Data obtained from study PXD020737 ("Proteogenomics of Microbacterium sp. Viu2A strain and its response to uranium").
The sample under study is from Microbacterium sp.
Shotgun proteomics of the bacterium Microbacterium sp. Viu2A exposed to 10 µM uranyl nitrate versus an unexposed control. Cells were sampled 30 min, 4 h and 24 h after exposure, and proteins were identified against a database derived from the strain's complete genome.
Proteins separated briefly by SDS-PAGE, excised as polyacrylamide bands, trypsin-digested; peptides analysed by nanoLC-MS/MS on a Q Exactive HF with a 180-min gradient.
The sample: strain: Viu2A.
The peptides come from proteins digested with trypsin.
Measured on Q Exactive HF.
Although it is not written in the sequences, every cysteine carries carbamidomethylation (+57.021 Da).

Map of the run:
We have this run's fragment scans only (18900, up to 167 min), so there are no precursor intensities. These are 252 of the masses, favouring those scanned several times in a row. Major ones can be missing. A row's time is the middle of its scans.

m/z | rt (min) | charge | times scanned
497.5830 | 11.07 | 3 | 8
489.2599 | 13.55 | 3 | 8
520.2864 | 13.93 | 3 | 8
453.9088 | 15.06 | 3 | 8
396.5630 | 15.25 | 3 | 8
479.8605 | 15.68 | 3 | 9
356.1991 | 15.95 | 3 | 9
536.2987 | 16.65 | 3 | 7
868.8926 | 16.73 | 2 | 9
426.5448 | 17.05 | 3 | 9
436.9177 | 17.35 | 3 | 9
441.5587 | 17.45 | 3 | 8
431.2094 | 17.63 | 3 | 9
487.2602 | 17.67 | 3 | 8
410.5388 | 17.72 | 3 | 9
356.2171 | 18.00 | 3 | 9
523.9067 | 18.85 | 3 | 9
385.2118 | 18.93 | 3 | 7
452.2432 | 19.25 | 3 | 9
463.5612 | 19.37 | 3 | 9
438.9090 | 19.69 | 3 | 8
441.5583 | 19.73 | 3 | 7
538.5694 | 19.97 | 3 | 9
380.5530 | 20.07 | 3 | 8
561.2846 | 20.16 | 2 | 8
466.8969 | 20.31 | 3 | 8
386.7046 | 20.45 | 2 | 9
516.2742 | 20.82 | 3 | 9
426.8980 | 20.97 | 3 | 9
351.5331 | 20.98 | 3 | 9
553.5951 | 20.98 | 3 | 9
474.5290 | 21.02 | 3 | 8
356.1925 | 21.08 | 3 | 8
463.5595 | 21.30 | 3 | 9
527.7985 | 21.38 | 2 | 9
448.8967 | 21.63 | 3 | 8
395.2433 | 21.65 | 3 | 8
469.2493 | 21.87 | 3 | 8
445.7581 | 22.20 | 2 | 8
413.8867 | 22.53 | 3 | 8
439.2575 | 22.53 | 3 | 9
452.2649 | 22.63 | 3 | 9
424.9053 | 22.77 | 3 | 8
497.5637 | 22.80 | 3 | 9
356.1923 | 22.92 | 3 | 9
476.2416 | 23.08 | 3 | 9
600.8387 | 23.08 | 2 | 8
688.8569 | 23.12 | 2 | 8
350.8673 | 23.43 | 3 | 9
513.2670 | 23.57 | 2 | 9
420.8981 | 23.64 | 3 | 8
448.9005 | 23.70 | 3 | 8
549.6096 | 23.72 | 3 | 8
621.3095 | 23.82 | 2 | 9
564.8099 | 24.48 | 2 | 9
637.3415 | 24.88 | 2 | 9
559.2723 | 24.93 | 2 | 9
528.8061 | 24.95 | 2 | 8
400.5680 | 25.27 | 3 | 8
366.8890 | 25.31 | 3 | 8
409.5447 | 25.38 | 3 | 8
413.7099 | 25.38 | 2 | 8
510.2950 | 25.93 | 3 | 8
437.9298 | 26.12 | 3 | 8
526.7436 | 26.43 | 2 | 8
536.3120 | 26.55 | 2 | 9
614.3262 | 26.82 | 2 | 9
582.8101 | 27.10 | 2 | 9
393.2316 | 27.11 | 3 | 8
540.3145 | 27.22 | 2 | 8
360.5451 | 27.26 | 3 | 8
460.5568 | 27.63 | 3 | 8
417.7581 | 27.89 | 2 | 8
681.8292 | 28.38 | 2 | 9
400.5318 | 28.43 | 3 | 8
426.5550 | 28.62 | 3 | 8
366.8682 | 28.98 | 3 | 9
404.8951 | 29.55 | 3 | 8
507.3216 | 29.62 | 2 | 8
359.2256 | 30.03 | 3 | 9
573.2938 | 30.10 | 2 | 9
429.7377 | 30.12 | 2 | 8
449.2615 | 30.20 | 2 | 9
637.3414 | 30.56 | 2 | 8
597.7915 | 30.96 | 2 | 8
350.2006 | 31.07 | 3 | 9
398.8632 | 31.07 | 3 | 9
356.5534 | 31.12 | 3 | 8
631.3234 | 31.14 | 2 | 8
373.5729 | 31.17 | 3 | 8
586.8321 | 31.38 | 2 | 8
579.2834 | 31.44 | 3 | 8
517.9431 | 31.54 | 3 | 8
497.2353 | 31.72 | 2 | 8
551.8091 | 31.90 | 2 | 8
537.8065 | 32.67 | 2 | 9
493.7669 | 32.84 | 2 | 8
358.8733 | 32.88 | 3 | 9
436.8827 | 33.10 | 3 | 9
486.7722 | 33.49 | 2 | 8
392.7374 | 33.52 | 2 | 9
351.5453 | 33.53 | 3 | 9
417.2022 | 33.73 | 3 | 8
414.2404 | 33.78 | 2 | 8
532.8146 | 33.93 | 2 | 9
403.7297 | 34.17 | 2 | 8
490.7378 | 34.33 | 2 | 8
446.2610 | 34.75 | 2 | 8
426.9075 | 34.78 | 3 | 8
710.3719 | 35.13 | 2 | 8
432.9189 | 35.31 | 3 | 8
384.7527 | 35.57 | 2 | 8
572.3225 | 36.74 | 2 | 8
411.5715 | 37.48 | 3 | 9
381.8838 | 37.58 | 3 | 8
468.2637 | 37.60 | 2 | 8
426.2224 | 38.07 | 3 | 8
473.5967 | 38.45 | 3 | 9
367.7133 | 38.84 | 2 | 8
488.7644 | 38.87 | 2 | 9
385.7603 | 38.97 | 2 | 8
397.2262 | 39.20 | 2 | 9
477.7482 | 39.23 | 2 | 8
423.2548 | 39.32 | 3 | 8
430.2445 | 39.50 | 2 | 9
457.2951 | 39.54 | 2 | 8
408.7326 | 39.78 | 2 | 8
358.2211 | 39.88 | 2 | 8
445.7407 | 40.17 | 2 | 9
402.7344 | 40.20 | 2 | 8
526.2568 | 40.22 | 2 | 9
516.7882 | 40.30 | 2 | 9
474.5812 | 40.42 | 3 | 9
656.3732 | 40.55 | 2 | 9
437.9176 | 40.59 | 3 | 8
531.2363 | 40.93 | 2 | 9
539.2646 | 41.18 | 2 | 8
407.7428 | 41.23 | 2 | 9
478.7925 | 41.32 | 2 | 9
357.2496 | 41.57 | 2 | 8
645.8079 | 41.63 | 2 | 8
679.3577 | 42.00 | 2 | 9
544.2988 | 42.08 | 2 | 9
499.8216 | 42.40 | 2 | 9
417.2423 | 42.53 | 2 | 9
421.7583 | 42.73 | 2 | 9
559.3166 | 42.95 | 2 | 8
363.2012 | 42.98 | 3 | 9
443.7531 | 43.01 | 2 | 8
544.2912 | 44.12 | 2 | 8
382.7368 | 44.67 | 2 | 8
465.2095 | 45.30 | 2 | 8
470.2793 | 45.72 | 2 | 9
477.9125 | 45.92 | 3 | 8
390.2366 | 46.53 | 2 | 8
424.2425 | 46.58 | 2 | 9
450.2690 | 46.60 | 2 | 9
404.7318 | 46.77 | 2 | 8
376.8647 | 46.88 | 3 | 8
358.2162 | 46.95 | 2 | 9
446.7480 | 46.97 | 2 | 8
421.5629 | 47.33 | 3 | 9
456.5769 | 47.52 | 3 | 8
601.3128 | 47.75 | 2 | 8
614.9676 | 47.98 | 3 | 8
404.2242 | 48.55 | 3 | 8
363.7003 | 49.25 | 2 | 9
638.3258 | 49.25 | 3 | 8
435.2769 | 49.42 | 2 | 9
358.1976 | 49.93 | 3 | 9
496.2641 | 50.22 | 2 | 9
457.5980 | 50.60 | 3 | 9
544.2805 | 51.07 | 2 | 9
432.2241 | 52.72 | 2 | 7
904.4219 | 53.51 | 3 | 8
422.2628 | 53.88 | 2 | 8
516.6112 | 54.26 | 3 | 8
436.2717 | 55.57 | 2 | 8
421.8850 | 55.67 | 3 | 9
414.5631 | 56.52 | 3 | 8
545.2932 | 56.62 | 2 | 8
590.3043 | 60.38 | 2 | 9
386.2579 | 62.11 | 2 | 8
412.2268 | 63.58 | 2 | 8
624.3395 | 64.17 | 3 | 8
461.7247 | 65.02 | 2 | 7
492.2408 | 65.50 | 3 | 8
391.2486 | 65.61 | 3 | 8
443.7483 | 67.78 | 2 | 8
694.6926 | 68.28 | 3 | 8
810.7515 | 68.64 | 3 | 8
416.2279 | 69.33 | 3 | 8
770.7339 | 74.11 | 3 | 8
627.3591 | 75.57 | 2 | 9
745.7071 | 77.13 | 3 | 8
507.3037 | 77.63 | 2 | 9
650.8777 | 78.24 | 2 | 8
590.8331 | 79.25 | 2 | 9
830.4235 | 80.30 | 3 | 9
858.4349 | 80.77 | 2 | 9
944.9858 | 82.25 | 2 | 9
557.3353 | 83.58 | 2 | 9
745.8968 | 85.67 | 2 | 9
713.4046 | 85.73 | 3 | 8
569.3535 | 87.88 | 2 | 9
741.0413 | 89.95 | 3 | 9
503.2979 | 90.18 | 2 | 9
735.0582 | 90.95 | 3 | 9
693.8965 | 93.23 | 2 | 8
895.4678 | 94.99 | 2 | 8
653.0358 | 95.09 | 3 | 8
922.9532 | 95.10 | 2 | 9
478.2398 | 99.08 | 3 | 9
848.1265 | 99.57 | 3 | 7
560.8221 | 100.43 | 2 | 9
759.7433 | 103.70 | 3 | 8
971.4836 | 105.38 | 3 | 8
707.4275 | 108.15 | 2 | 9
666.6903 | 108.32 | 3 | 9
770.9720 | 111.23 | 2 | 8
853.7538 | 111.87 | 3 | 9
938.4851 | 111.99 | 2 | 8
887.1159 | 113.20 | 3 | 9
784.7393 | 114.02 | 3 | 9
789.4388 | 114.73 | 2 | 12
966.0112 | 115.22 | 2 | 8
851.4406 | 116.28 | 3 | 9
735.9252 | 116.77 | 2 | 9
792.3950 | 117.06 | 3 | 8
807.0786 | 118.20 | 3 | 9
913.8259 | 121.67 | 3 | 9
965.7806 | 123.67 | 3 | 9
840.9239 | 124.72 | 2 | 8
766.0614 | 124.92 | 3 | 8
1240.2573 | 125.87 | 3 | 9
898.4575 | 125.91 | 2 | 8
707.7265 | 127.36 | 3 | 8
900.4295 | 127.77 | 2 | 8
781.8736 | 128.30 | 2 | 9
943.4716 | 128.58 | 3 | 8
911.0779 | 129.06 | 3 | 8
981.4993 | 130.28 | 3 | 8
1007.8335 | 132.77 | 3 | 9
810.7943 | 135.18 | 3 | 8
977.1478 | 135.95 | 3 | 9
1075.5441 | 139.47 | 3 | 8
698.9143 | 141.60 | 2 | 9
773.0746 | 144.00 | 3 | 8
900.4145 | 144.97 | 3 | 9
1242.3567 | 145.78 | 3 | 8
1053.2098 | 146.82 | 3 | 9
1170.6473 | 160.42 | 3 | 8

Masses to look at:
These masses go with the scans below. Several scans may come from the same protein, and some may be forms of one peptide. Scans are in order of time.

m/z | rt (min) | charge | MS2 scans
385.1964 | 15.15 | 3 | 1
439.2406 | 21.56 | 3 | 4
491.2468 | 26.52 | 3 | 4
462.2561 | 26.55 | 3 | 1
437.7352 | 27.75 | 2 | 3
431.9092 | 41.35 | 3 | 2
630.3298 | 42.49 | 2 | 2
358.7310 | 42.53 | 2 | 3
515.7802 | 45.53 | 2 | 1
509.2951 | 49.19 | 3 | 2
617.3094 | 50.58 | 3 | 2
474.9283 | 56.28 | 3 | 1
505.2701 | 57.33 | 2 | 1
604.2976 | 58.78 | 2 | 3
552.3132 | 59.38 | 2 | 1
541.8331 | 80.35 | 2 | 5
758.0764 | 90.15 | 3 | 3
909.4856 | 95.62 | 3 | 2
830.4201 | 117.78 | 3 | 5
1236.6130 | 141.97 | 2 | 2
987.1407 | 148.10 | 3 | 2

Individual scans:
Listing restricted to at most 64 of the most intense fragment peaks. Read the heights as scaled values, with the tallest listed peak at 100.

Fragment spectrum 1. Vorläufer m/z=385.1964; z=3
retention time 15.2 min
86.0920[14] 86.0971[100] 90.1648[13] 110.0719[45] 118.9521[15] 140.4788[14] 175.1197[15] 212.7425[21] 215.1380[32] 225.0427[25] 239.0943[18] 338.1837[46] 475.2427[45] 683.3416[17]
Peaks accounted for:
mz,ion
86.0971,imm L/I
110.0719,imm H
175.1197,y1
215.1380,a2
338.1837,y2
475.2427,y3
683.3416,y5
Interpretation: LEEVAHHYR (confidence 99%)

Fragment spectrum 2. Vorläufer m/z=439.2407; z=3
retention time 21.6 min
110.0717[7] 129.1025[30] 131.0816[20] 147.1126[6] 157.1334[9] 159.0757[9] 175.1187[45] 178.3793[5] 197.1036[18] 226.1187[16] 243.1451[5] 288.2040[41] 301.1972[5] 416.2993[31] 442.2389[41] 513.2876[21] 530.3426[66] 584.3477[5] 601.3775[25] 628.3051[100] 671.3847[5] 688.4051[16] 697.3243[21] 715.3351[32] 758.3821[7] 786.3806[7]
Peaks accounted for:
mz,ion
131.0816,internal SA-CO
159.0757,internal SA
175.1187,y1
197.1036,b2-NH3
243.1451,internal NK
288.2040,y2
301.1972,y5++
416.2993,y3
442.2389,b4
513.2876,b5
530.3426,y4
584.3477,y5-NH3
601.3775,y5
628.3051,b6
671.3847,y6-NH3
688.4051,y6
697.3243,b7-H2O
715.3351,b7
758.3821,a8
786.3806,b8
Interpretation: GRLDADSANKLR (confidence 99%)

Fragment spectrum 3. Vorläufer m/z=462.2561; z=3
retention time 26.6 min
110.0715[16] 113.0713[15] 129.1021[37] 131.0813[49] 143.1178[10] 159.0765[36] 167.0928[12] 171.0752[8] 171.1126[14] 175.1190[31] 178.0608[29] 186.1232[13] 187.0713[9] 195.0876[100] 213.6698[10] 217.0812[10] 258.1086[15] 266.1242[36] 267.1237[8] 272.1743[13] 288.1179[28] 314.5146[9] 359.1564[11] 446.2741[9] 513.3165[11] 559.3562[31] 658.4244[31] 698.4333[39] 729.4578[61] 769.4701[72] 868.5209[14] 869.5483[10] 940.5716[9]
Peaks accounted for:
mz,ion
131.0813,a2
159.0765,b2
175.1190,y1
258.1086,internal DAA
272.1743,y2
288.1179,internal TDA
359.1564,internal TDAA
513.3165,y4
698.4333,y6
769.4701,y7
Interpretation: ASTDAAVAGKIQPR (confidence 99%)
Further peaks fit a co-eluting peptide: GHAVIAISR (2+, m/z 462.27): b2 195.0876, b3 266.1242, y4 446.2741, y5 559.3562, y6 658.4244

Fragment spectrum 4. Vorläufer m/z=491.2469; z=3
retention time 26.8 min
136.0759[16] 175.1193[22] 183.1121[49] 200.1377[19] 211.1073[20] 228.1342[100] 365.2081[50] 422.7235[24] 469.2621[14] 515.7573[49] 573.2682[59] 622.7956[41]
Peaks accounted for:
mz,ion
175.1193,y1
200.1377,a2
211.1073,b2-NH3
228.1342,b2
365.2081,y7++
422.7235,y8++
515.7573,y10++
573.2682,y11++
622.7956,y12++
Interpretation: INVDADDQGRGVGR (confidence 90%)

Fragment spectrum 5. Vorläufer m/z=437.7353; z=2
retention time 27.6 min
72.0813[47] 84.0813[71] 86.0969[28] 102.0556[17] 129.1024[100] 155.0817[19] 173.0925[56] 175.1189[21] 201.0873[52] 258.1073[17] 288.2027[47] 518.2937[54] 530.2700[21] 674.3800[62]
Peaks accounted for:
mz,ion
72.0813,imm V
86.0969,imm L/I
102.0556,imm E
173.0925,a2
175.1189,y1
201.0873,b2
258.1073,b3
288.2027,y2
518.2937,y4
674.3800,y6
Interpretation: AEGVTELR (confidence 99%)

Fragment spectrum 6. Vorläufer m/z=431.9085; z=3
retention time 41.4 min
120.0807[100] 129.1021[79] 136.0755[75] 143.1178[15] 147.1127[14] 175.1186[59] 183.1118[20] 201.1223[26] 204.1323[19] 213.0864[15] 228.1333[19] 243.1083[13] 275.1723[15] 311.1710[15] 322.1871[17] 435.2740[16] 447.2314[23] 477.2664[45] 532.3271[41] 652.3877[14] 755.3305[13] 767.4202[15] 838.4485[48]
Peaks accounted for: nothing assigned
Interpretation: no peptide assigned

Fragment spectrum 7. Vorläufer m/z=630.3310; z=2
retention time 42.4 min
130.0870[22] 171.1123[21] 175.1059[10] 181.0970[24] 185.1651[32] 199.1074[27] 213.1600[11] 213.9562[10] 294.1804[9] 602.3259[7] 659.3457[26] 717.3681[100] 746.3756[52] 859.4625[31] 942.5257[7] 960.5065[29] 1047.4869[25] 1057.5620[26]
Peaks accounted for:
mz,ion
175.1059,a2
602.3259,y5
659.3457,y6
746.3756,y7
859.4625,y8
960.5065,y9
1057.5620,y10
Interpretation: TTPTLSGGELQR (confidence 99%)

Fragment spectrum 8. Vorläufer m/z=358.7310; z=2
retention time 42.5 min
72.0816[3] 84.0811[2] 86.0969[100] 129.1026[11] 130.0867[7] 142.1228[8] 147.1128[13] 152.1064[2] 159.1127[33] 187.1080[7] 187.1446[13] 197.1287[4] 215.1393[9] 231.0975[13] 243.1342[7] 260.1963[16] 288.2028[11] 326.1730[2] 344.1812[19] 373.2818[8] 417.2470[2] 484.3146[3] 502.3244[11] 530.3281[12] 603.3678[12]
Peaks accounted for: nothing assigned
Interpretation: unidentified

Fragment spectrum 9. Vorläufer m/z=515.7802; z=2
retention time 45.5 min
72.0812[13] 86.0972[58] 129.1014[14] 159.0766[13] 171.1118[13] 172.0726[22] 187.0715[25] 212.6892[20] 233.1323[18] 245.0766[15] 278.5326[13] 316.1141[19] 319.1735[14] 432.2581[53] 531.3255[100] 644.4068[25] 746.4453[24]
Peaks accounted for:
mz,ion
72.0812,imm V
86.0972,imm L/I
159.0766,a2
187.0715,b2
245.0766,internal DE
316.1141,b3
319.1735,y3
432.2581,y4
531.3255,y5
644.4068,y6
Interpretation: ADEALVISGR (confidence 99%)

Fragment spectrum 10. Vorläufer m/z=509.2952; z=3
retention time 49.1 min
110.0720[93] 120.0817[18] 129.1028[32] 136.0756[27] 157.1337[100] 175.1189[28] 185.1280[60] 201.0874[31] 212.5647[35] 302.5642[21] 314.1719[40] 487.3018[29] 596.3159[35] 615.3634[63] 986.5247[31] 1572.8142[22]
Peaks accounted for:
mz,ion
157.1337,a2
175.1189,y1
185.1280,b2
201.0874,internal AE
314.1719,b3
487.3018,y5
615.3634,y6
986.5247,y9
Interpretation: IAELIDQKQGLAAR (confidence 90%)

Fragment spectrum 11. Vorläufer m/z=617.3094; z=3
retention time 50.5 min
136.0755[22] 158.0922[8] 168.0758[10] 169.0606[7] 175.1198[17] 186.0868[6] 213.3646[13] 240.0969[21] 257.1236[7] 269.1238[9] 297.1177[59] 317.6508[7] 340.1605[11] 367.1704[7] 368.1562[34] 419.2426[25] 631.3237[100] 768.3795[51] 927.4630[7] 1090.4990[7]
Peaks accounted for:
mz,ion
136.0755,imm Y
158.0922,a2
168.0758,b2-H2O
169.0606,b2-NH3
175.1198,y1
186.0868,b2
240.0969,b3-NH3
257.1236,b3
297.1177,b4-NH3
367.1704,b5-H2O
368.1562,b5-NH3
419.2426,y3
631.3237,y5
768.3795,y6
927.4630,b10-H2O
Interpretation: QGAGAVYLNAHHPDIMR (confidence 90%)

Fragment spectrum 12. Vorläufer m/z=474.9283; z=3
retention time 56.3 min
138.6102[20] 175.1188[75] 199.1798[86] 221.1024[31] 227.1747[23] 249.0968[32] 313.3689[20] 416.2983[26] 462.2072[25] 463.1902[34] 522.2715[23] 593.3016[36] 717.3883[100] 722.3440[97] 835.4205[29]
Peaks accounted for:
mz,ion
175.1188,y1
522.2715,b5
593.3016,b6
722.3440,b7
835.4205,b8
Interpretation: LDGVHAEIAASIAR (confidence 90%) or QHVDLIDDALKR (confidence 5%)

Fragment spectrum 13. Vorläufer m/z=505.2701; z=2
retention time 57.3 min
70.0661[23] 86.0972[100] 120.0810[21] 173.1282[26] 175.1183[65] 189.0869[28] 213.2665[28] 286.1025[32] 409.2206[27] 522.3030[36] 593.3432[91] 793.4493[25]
Peaks accounted for:
mz,ion
86.0972,imm L/I
175.1183,y1
189.0869,a2
286.1025,b3-H2O
409.2206,y3
522.3030,y4
593.3432,y5
793.4493,y7
Interpretation: DTSLAIYAR (confidence 99%)

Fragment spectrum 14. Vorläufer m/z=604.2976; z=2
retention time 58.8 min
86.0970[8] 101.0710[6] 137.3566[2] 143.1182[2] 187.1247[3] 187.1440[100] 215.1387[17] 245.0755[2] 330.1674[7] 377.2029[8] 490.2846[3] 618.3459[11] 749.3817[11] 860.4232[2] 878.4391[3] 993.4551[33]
Peaks accounted for:
mz,ion
86.0970,imm L/I
187.1440,a2
215.1387,b2
245.0755,internal DE
330.1674,b3
377.2029,y3
490.2846,y4
618.3459,y6
749.3817,y7
860.4232,y8-H2O
878.4391,y8
993.4551,y9
Interpretation: TLDEMGALTEK (confidence 99%)

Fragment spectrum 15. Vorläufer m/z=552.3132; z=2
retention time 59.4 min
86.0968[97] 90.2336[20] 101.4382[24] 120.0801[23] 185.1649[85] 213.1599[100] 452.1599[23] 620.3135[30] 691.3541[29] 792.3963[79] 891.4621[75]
Peaks accounted for:
mz,ion
86.0968,imm L/I
120.0801,imm F
185.1649,a2
213.1599,b2
620.3135,y6
691.3541,y7
792.3963,y8
891.4621,y9
Interpretation: LVVTASGGPFR (confidence 90%)

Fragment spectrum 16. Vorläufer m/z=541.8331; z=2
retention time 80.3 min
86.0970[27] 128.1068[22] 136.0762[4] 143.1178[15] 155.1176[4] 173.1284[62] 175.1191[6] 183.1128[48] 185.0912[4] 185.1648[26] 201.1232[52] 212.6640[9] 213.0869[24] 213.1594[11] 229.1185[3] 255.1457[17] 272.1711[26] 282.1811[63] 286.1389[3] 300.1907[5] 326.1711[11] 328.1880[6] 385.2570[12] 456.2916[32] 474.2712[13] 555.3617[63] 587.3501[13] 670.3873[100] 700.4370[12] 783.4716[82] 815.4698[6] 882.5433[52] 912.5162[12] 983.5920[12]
Peaks accounted for:
mz,ion
86.0970,imm L/I
173.1284,a2
175.1191,y1
183.1128,b2-H2O
185.1648,internal VI-CO
201.1232,b2
213.1594,internal VI
229.1185,internal ID
255.1457,y2-NH3
272.1711,y2
282.1811,b3-H2O
286.1389,internal DVA
300.1907,b3
328.1880,internal VID
385.2570,y3
456.2916,y4
555.3617,y5
670.3873,y6
783.4716,y7
882.5433,y8
983.5920,y9
Interpretation: VTVIDVALPR (confidence 99%)

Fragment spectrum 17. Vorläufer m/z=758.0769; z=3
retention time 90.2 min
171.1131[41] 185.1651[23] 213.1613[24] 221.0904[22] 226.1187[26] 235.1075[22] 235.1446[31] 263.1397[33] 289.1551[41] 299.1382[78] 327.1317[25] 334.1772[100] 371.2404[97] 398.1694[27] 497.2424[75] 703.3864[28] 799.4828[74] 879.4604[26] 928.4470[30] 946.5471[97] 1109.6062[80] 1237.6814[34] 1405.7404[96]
Peaks accounted for:
mz,ion
171.1131,b2
185.1651,internal VI-CO
213.1613,internal VI
226.1187,internal PAG
235.1075,internal AY
235.1446,internal YV-CO
263.1397,internal YV
334.1772,b3
371.2404,y3
398.1694,internal AYY
497.2424,b4
703.3864,y14++
799.4828,y8
946.5471,y9
1109.6062,y10
1237.6814,y12
1405.7404,y14
Interpretation: VAYYVIASPAGAYFSGGVKPVR (confidence 90%)

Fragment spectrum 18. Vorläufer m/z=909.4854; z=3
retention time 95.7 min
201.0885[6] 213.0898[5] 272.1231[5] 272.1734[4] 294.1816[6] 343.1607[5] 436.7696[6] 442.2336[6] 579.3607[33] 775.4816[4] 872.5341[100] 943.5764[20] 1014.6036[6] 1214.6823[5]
Peaks accounted for:
mz,ion
201.0885,internal EA
272.1231,internal EAA
272.1734,y2
294.1816,internal PPV
343.1607,internal GSTP
436.7696,y8++
442.2336,b5-H2O
579.3607,y5
775.4816,y7
872.5341,y8
943.5764,y9
1014.6036,y10
1214.6823,y12
Interpretation: LTGSTPVISNEEAAAAAEAAPPVPPLPR (confidence 90%)

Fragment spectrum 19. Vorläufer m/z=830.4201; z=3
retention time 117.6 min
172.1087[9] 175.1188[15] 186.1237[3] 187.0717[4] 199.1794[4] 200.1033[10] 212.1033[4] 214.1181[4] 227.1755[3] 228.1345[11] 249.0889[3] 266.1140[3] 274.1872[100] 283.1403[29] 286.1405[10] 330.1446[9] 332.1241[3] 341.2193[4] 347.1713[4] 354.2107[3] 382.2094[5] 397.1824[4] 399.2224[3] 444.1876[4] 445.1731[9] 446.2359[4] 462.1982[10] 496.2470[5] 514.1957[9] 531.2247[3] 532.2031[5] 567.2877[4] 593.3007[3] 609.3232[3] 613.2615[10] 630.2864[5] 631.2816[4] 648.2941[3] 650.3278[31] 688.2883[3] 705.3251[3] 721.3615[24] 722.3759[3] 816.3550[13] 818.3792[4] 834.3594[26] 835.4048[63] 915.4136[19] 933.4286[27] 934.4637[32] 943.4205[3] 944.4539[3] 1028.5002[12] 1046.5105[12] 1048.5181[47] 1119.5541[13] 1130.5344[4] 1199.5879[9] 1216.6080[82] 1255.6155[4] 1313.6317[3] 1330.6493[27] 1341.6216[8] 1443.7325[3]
Peaks accounted for:
mz,ion
172.1087,a2
175.1188,y1
186.1237,internal NV-CO
187.0717,internal GE
199.1794,internal LL-CO
200.1033,b2
212.1033,internal NP
214.1181,internal NV
227.1755,internal LL
228.1345,internal LN
274.1872,y2
283.1403,internal NPA
286.1405,internal VGE
330.1446,b3-NH3
341.2193,internal LLN
347.1713,b3
382.2094,internal PANV
397.1824,internal NPAN
399.2224,internal GEVL
444.1876,b4-H2O
445.1731,b4-NH3
446.2359,y4
462.1982,b4
531.2247,b5-H2O
532.2031,b5-NH3
567.2877,internal PANVNA
593.3007,y5
630.2864,b6-H2O
648.2941,b6
650.3278,y6
688.2883,b7-NH3
705.3251,b7
721.3615,y7
722.3759,y14++
816.3550,b8-H2O
818.3792,y8-NH3
834.3594,b8
835.4048,y8
915.4136,b9-H2O
933.4286,b9
1028.5002,b10-H2O
1046.5105,b10
1048.5181,y10
1119.5541,y11
1199.5879,y12-NH3
1216.6080,y12
1313.6317,y13-NH3
1330.6493,y13
1443.7325,y14
Interpretation: QAFDSVGEVLLNPANVNAGFGDVR (confidence 99%)

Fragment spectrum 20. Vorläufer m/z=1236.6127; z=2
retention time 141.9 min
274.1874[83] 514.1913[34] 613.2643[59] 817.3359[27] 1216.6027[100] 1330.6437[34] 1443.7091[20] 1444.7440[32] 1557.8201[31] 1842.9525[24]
Against scan 19, this peptide measures about 17.03 Da lighter. Shared peaks include that scan's y2, y12, y13 and y14. Shifted by that mass: scan 19's b8 to 817.3359.
Peaks accounted for:
mz,ion
274.1874,y2
514.1913,b5-H2O
613.2643,b6-H2O
817.3359,b8
1216.6027,y12
1330.6437,y13
1443.7091,y14
Interpretation: (-17.03)-QAFDSVGEVLLNPANVNAGFGDVR (confidence 60%)

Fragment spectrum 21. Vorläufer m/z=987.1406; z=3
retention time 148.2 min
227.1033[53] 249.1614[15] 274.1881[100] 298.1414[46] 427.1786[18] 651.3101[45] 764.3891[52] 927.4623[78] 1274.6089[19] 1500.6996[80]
Peaks accounted for:
mz,ion
227.1033,internal PE
249.1614,a2
274.1881,y2
298.1414,internal APE
651.3101,y5
764.3891,y6
927.4623,y7
1274.6089,y10
1500.6996,y12
Interpretation: YLTSTGIADTAFFAPEAEFYIFDDVR (confidence 60%)

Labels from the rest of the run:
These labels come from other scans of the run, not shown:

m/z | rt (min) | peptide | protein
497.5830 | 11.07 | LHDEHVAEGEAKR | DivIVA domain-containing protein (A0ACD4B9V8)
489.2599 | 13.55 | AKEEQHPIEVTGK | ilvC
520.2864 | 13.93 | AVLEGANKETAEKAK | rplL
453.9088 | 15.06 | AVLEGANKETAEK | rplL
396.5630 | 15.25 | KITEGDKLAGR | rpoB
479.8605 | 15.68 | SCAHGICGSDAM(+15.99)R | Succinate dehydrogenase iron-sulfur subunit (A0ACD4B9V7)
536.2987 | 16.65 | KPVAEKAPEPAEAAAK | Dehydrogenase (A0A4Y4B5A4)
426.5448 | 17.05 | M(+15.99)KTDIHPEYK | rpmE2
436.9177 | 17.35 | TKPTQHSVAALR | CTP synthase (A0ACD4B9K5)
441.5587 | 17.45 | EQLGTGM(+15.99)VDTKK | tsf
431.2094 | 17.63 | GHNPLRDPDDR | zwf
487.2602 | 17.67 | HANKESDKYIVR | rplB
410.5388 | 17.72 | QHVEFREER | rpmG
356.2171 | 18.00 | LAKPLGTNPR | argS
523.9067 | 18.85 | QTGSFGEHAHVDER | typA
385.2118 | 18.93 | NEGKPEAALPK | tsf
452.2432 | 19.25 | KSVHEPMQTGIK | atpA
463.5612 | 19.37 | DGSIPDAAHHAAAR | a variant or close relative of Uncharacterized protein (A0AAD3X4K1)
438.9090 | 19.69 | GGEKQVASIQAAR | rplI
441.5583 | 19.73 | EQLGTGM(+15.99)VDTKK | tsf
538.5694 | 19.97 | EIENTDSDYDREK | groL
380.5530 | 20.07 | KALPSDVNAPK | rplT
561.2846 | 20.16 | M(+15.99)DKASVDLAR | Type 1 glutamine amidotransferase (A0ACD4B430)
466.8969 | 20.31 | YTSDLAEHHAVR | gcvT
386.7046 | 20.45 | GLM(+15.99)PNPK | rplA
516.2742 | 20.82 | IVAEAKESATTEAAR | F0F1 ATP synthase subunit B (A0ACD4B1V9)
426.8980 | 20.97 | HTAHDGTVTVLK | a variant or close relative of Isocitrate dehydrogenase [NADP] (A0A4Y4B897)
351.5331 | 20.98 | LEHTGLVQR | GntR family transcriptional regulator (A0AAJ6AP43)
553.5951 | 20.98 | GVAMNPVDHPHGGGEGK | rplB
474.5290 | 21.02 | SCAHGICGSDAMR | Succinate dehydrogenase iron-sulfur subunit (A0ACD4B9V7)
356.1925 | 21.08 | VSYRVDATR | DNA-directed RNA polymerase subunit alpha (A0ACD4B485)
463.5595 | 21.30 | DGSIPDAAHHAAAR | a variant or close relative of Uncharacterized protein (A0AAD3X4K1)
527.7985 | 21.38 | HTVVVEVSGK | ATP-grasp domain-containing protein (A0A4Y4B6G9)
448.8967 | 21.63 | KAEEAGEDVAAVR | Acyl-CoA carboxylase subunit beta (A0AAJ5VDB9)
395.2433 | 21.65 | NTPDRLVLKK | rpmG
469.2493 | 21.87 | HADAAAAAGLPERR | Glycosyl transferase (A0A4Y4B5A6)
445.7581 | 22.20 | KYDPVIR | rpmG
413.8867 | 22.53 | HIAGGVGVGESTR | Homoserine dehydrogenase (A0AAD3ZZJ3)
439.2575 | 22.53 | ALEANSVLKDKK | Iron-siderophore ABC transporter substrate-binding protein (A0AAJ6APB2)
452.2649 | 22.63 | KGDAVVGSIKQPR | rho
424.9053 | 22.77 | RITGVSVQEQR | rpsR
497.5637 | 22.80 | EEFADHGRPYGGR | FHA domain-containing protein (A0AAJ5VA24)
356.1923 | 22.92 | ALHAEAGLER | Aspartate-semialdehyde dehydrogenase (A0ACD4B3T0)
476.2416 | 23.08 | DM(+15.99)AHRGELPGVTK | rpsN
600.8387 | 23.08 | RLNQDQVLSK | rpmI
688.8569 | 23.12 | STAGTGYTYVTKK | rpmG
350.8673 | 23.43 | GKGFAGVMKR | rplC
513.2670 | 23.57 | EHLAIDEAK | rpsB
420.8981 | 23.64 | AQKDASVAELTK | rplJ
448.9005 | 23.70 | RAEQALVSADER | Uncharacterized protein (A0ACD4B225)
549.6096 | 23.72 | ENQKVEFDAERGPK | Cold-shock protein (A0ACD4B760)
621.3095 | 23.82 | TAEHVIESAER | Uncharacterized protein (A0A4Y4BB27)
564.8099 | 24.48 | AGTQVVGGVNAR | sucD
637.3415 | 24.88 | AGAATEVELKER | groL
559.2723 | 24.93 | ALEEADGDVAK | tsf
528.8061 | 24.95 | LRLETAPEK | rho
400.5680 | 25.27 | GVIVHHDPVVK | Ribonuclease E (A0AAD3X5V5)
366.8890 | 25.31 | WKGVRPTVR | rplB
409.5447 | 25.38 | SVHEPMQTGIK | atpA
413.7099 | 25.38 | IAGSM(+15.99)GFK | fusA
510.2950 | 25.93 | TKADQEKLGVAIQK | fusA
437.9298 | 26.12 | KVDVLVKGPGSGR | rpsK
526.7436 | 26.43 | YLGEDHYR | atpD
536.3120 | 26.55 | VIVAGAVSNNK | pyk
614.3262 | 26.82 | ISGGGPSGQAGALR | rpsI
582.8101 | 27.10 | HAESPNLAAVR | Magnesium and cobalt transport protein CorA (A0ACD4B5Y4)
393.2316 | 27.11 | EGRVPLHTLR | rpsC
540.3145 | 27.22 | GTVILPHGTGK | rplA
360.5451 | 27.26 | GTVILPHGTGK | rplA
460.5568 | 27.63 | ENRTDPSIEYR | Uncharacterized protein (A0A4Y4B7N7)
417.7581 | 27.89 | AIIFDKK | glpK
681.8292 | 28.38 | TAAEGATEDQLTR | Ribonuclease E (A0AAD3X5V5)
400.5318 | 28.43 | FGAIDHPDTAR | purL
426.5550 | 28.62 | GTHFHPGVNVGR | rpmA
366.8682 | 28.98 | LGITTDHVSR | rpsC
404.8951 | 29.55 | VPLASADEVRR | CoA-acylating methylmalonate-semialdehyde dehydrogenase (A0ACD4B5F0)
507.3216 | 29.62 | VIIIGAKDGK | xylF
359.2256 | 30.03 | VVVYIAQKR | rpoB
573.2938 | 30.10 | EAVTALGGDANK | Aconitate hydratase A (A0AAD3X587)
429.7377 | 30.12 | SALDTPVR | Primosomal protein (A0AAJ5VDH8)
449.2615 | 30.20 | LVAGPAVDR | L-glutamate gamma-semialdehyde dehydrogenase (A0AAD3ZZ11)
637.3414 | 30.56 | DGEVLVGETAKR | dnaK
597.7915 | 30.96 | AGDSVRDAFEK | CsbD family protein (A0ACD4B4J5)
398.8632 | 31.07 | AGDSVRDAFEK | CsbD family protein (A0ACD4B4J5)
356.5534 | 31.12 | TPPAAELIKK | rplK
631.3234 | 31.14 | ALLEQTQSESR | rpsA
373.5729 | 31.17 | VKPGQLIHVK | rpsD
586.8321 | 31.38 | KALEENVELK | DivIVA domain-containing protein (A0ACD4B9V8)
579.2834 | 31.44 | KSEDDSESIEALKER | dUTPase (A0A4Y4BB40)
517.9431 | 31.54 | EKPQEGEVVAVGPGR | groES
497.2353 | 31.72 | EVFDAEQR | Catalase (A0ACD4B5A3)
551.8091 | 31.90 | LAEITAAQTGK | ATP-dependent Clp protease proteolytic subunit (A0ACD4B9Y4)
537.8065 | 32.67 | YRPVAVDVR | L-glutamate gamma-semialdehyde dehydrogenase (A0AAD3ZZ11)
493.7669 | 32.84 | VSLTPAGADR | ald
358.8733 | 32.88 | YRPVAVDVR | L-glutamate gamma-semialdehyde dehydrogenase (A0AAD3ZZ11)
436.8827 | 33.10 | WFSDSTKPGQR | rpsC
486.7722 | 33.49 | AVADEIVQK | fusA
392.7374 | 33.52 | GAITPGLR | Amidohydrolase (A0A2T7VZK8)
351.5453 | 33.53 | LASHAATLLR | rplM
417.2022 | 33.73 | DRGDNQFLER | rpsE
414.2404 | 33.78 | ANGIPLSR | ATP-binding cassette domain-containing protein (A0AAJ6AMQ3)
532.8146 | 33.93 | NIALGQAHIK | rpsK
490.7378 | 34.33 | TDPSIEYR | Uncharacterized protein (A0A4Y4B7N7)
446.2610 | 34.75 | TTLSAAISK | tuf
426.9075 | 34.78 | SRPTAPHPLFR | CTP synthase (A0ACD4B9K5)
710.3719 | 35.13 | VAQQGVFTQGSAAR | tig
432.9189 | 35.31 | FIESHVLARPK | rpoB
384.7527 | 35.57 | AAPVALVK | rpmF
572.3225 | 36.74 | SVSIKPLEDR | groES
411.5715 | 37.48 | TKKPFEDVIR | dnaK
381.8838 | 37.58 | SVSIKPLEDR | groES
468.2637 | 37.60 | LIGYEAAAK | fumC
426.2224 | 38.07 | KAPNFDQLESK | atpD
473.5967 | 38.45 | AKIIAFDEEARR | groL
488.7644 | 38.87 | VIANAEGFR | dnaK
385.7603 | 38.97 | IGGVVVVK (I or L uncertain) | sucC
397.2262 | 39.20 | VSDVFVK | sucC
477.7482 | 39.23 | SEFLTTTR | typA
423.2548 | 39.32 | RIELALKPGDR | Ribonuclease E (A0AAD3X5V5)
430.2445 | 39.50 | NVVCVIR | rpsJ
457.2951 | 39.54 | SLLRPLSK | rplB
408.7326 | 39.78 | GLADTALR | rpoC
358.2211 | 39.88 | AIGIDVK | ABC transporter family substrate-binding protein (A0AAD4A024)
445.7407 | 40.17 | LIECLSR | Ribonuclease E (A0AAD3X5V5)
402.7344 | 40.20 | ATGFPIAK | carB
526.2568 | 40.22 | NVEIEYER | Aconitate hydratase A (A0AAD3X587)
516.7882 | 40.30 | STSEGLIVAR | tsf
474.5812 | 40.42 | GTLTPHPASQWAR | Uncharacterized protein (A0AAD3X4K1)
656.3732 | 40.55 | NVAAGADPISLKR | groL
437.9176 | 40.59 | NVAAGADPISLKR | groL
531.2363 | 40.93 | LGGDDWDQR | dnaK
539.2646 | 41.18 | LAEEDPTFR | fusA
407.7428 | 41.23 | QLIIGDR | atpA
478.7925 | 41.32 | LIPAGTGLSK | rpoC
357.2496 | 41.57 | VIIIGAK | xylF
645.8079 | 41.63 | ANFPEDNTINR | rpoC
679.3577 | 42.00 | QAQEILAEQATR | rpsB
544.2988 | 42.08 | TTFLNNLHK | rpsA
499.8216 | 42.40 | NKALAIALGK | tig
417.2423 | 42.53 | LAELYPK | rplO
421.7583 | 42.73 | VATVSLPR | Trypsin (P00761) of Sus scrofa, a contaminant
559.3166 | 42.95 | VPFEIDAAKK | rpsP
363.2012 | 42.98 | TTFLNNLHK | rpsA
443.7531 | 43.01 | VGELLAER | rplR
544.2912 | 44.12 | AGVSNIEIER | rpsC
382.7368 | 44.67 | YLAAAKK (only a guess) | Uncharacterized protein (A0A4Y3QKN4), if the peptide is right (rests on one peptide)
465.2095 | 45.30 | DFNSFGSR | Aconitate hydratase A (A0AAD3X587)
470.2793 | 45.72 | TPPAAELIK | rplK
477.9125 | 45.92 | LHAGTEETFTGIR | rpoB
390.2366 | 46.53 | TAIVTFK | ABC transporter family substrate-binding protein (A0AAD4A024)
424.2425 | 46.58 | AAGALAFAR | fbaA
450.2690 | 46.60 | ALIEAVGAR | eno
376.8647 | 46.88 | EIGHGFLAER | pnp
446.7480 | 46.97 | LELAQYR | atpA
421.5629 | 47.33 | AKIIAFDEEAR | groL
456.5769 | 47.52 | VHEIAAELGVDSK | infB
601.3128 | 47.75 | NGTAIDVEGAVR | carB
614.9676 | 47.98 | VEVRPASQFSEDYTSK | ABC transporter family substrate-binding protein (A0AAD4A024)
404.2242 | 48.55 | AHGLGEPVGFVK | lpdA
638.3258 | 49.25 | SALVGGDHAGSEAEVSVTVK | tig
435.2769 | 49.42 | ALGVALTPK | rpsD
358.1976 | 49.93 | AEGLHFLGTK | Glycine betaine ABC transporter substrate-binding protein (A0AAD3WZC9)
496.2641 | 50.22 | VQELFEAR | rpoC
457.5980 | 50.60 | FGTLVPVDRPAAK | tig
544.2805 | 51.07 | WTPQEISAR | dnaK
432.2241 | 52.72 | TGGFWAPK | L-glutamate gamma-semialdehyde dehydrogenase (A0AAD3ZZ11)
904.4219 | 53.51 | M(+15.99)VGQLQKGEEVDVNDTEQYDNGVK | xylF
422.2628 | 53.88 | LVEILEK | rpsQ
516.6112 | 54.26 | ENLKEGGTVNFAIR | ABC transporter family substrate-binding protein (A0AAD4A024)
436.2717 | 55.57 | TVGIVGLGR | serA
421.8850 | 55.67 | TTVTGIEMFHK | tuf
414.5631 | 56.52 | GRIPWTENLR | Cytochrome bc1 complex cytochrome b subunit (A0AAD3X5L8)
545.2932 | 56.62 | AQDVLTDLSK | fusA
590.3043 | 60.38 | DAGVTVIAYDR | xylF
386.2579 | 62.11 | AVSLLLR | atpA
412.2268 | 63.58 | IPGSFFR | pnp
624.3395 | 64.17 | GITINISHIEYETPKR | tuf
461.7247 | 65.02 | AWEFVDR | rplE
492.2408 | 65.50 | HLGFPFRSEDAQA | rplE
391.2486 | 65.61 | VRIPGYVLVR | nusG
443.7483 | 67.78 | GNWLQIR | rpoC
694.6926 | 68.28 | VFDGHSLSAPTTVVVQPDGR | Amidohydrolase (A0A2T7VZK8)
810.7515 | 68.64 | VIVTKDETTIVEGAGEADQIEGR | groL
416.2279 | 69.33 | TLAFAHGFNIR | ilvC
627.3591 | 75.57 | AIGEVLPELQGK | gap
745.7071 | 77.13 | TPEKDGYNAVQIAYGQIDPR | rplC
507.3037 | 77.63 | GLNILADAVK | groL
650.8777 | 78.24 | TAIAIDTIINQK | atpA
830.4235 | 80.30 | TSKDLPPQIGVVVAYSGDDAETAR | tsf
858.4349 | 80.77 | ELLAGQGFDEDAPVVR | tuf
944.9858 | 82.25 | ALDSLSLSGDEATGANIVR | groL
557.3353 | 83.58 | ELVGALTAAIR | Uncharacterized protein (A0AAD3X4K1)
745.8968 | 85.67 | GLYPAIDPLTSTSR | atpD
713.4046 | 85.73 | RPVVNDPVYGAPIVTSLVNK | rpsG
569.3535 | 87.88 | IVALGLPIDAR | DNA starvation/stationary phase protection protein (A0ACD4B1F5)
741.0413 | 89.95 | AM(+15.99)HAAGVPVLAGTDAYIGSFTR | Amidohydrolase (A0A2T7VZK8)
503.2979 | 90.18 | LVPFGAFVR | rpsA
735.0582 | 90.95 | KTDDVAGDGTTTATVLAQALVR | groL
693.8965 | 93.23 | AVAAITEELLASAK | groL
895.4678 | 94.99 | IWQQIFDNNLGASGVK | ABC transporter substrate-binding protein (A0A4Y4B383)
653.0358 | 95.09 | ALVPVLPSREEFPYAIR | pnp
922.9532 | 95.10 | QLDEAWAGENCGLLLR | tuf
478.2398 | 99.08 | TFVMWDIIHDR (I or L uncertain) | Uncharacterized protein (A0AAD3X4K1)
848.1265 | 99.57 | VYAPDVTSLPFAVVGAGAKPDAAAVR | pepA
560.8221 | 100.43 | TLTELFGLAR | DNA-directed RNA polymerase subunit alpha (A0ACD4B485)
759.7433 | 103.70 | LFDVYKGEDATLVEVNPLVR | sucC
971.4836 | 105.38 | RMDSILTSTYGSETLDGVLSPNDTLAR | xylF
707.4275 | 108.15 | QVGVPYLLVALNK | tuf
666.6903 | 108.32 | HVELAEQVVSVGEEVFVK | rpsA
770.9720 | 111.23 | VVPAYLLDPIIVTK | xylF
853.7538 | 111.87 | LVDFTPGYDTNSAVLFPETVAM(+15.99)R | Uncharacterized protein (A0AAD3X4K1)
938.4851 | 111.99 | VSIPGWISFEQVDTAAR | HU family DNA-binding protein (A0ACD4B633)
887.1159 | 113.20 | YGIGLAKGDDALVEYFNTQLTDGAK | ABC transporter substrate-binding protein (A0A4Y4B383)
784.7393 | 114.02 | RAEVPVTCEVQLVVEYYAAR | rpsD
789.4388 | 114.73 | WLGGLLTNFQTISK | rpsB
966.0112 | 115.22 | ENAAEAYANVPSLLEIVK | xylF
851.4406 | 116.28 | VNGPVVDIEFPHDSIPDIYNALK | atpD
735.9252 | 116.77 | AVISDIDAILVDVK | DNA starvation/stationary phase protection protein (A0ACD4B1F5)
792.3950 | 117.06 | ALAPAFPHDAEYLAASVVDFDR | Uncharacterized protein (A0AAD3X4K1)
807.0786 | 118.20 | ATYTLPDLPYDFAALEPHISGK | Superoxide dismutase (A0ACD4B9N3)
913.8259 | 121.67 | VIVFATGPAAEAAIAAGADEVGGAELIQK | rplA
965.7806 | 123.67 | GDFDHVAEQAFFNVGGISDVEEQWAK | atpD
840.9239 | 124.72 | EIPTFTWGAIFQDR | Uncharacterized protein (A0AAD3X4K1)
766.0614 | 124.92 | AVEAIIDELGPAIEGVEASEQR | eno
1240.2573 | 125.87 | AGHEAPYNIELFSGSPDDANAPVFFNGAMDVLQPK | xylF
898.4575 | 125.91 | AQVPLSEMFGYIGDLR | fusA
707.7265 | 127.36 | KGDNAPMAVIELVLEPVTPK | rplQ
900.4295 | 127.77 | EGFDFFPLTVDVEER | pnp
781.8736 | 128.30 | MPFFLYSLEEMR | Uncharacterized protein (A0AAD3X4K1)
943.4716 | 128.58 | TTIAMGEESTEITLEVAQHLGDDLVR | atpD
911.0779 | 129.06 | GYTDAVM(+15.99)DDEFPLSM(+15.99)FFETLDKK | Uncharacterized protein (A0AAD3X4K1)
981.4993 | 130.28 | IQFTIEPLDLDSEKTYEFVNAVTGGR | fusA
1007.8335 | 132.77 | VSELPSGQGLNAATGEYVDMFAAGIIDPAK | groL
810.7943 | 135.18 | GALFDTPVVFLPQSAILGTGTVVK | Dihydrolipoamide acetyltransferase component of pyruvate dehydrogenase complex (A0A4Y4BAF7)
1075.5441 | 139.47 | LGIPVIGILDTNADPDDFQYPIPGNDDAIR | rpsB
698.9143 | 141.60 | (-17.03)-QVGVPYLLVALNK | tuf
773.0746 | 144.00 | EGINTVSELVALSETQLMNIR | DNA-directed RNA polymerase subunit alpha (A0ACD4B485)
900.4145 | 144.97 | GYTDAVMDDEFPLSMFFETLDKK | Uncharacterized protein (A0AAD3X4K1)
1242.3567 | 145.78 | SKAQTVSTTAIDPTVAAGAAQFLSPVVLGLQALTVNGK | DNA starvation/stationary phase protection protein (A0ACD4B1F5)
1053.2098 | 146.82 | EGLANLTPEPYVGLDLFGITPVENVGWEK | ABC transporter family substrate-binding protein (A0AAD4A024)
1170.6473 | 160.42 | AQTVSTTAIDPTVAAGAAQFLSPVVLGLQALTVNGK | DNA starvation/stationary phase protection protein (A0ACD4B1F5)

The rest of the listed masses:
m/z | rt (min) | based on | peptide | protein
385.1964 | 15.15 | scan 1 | LEEVAHHYR | Ferrochelatase (A0ACD4B174)
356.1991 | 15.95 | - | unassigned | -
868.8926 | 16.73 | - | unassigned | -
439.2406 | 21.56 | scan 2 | GRLDADSANKLR | 3-hydroxyacyl-CoA dehydrogenase (A0A4Y4B9V7)
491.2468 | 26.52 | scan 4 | INVDADDQGRGVGR | N-acetyltransferase (A0A4Y4B3V7)
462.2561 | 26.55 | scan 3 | ASTDAAVAGKIQPR | rplE
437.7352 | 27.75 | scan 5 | AEGVTELR | murA
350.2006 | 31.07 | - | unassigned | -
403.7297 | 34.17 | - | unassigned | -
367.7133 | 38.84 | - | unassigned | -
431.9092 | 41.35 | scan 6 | unassigned | -
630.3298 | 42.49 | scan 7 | TTPTLSGGELQR | uvrA2
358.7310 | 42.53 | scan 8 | unassigned | -
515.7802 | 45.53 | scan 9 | ADEALVISGR | Flotillin (A0A4Y4BDU8)
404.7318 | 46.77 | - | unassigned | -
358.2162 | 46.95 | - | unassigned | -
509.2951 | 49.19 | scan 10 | IAELIDQKQGLAAR | DEAD/DEAH box helicase (A0A4Y4B7R8)
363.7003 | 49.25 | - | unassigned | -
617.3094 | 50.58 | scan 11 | QGAGAVYLNAHHPDIMR | nrdE
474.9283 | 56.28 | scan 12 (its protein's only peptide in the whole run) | LDGVHAEIAASIAR | HNH endonuclease (A0ACD4B5B2) (rests on one peptide)
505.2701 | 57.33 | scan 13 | DTSLAIYAR | purC
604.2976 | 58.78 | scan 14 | TLDEMGALTEK | Extracellular solute-binding protein (A0AAJ5V9D1)
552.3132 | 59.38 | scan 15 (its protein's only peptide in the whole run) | LVVTASGGPFR | dxr (rests on one peptide)
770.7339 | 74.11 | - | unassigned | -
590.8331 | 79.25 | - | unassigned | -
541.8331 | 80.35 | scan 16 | VTVIDVALPR | ald
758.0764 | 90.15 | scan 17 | VAYYVIASPAGAYFSGGVKPVR | ilvE
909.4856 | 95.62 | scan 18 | LTGSTPVISNEEAAAAAEAAPPVPPLPR | Uncharacterized protein (A0AAD4A032)
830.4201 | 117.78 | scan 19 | QAFDSVGEVLLNPANVNAGFGDVR | Extracellular solute-binding protein (A0AAJ5V9D1)
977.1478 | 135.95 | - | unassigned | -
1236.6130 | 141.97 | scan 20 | (-17.03)-QAFDSVGEVLLNPANVNAGFGDVR (uncertain) | Extracellular solute-binding protein (A0AAJ5V9D1), if the peptide is right
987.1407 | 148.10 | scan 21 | YLTSTGIADTAFFAPEAEFYIFDDVR (uncertain) | glnA, if the peptide is right

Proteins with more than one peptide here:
- Scans 14 and 19: 2 peptides of Extracellular solute-binding protein (PWF71_13310, A0AAJ5V9D1, Microbacterium maritypicum). These scans cover residues 175-185 and 243-266 of its 438 residues. Scan 20 may belong here too.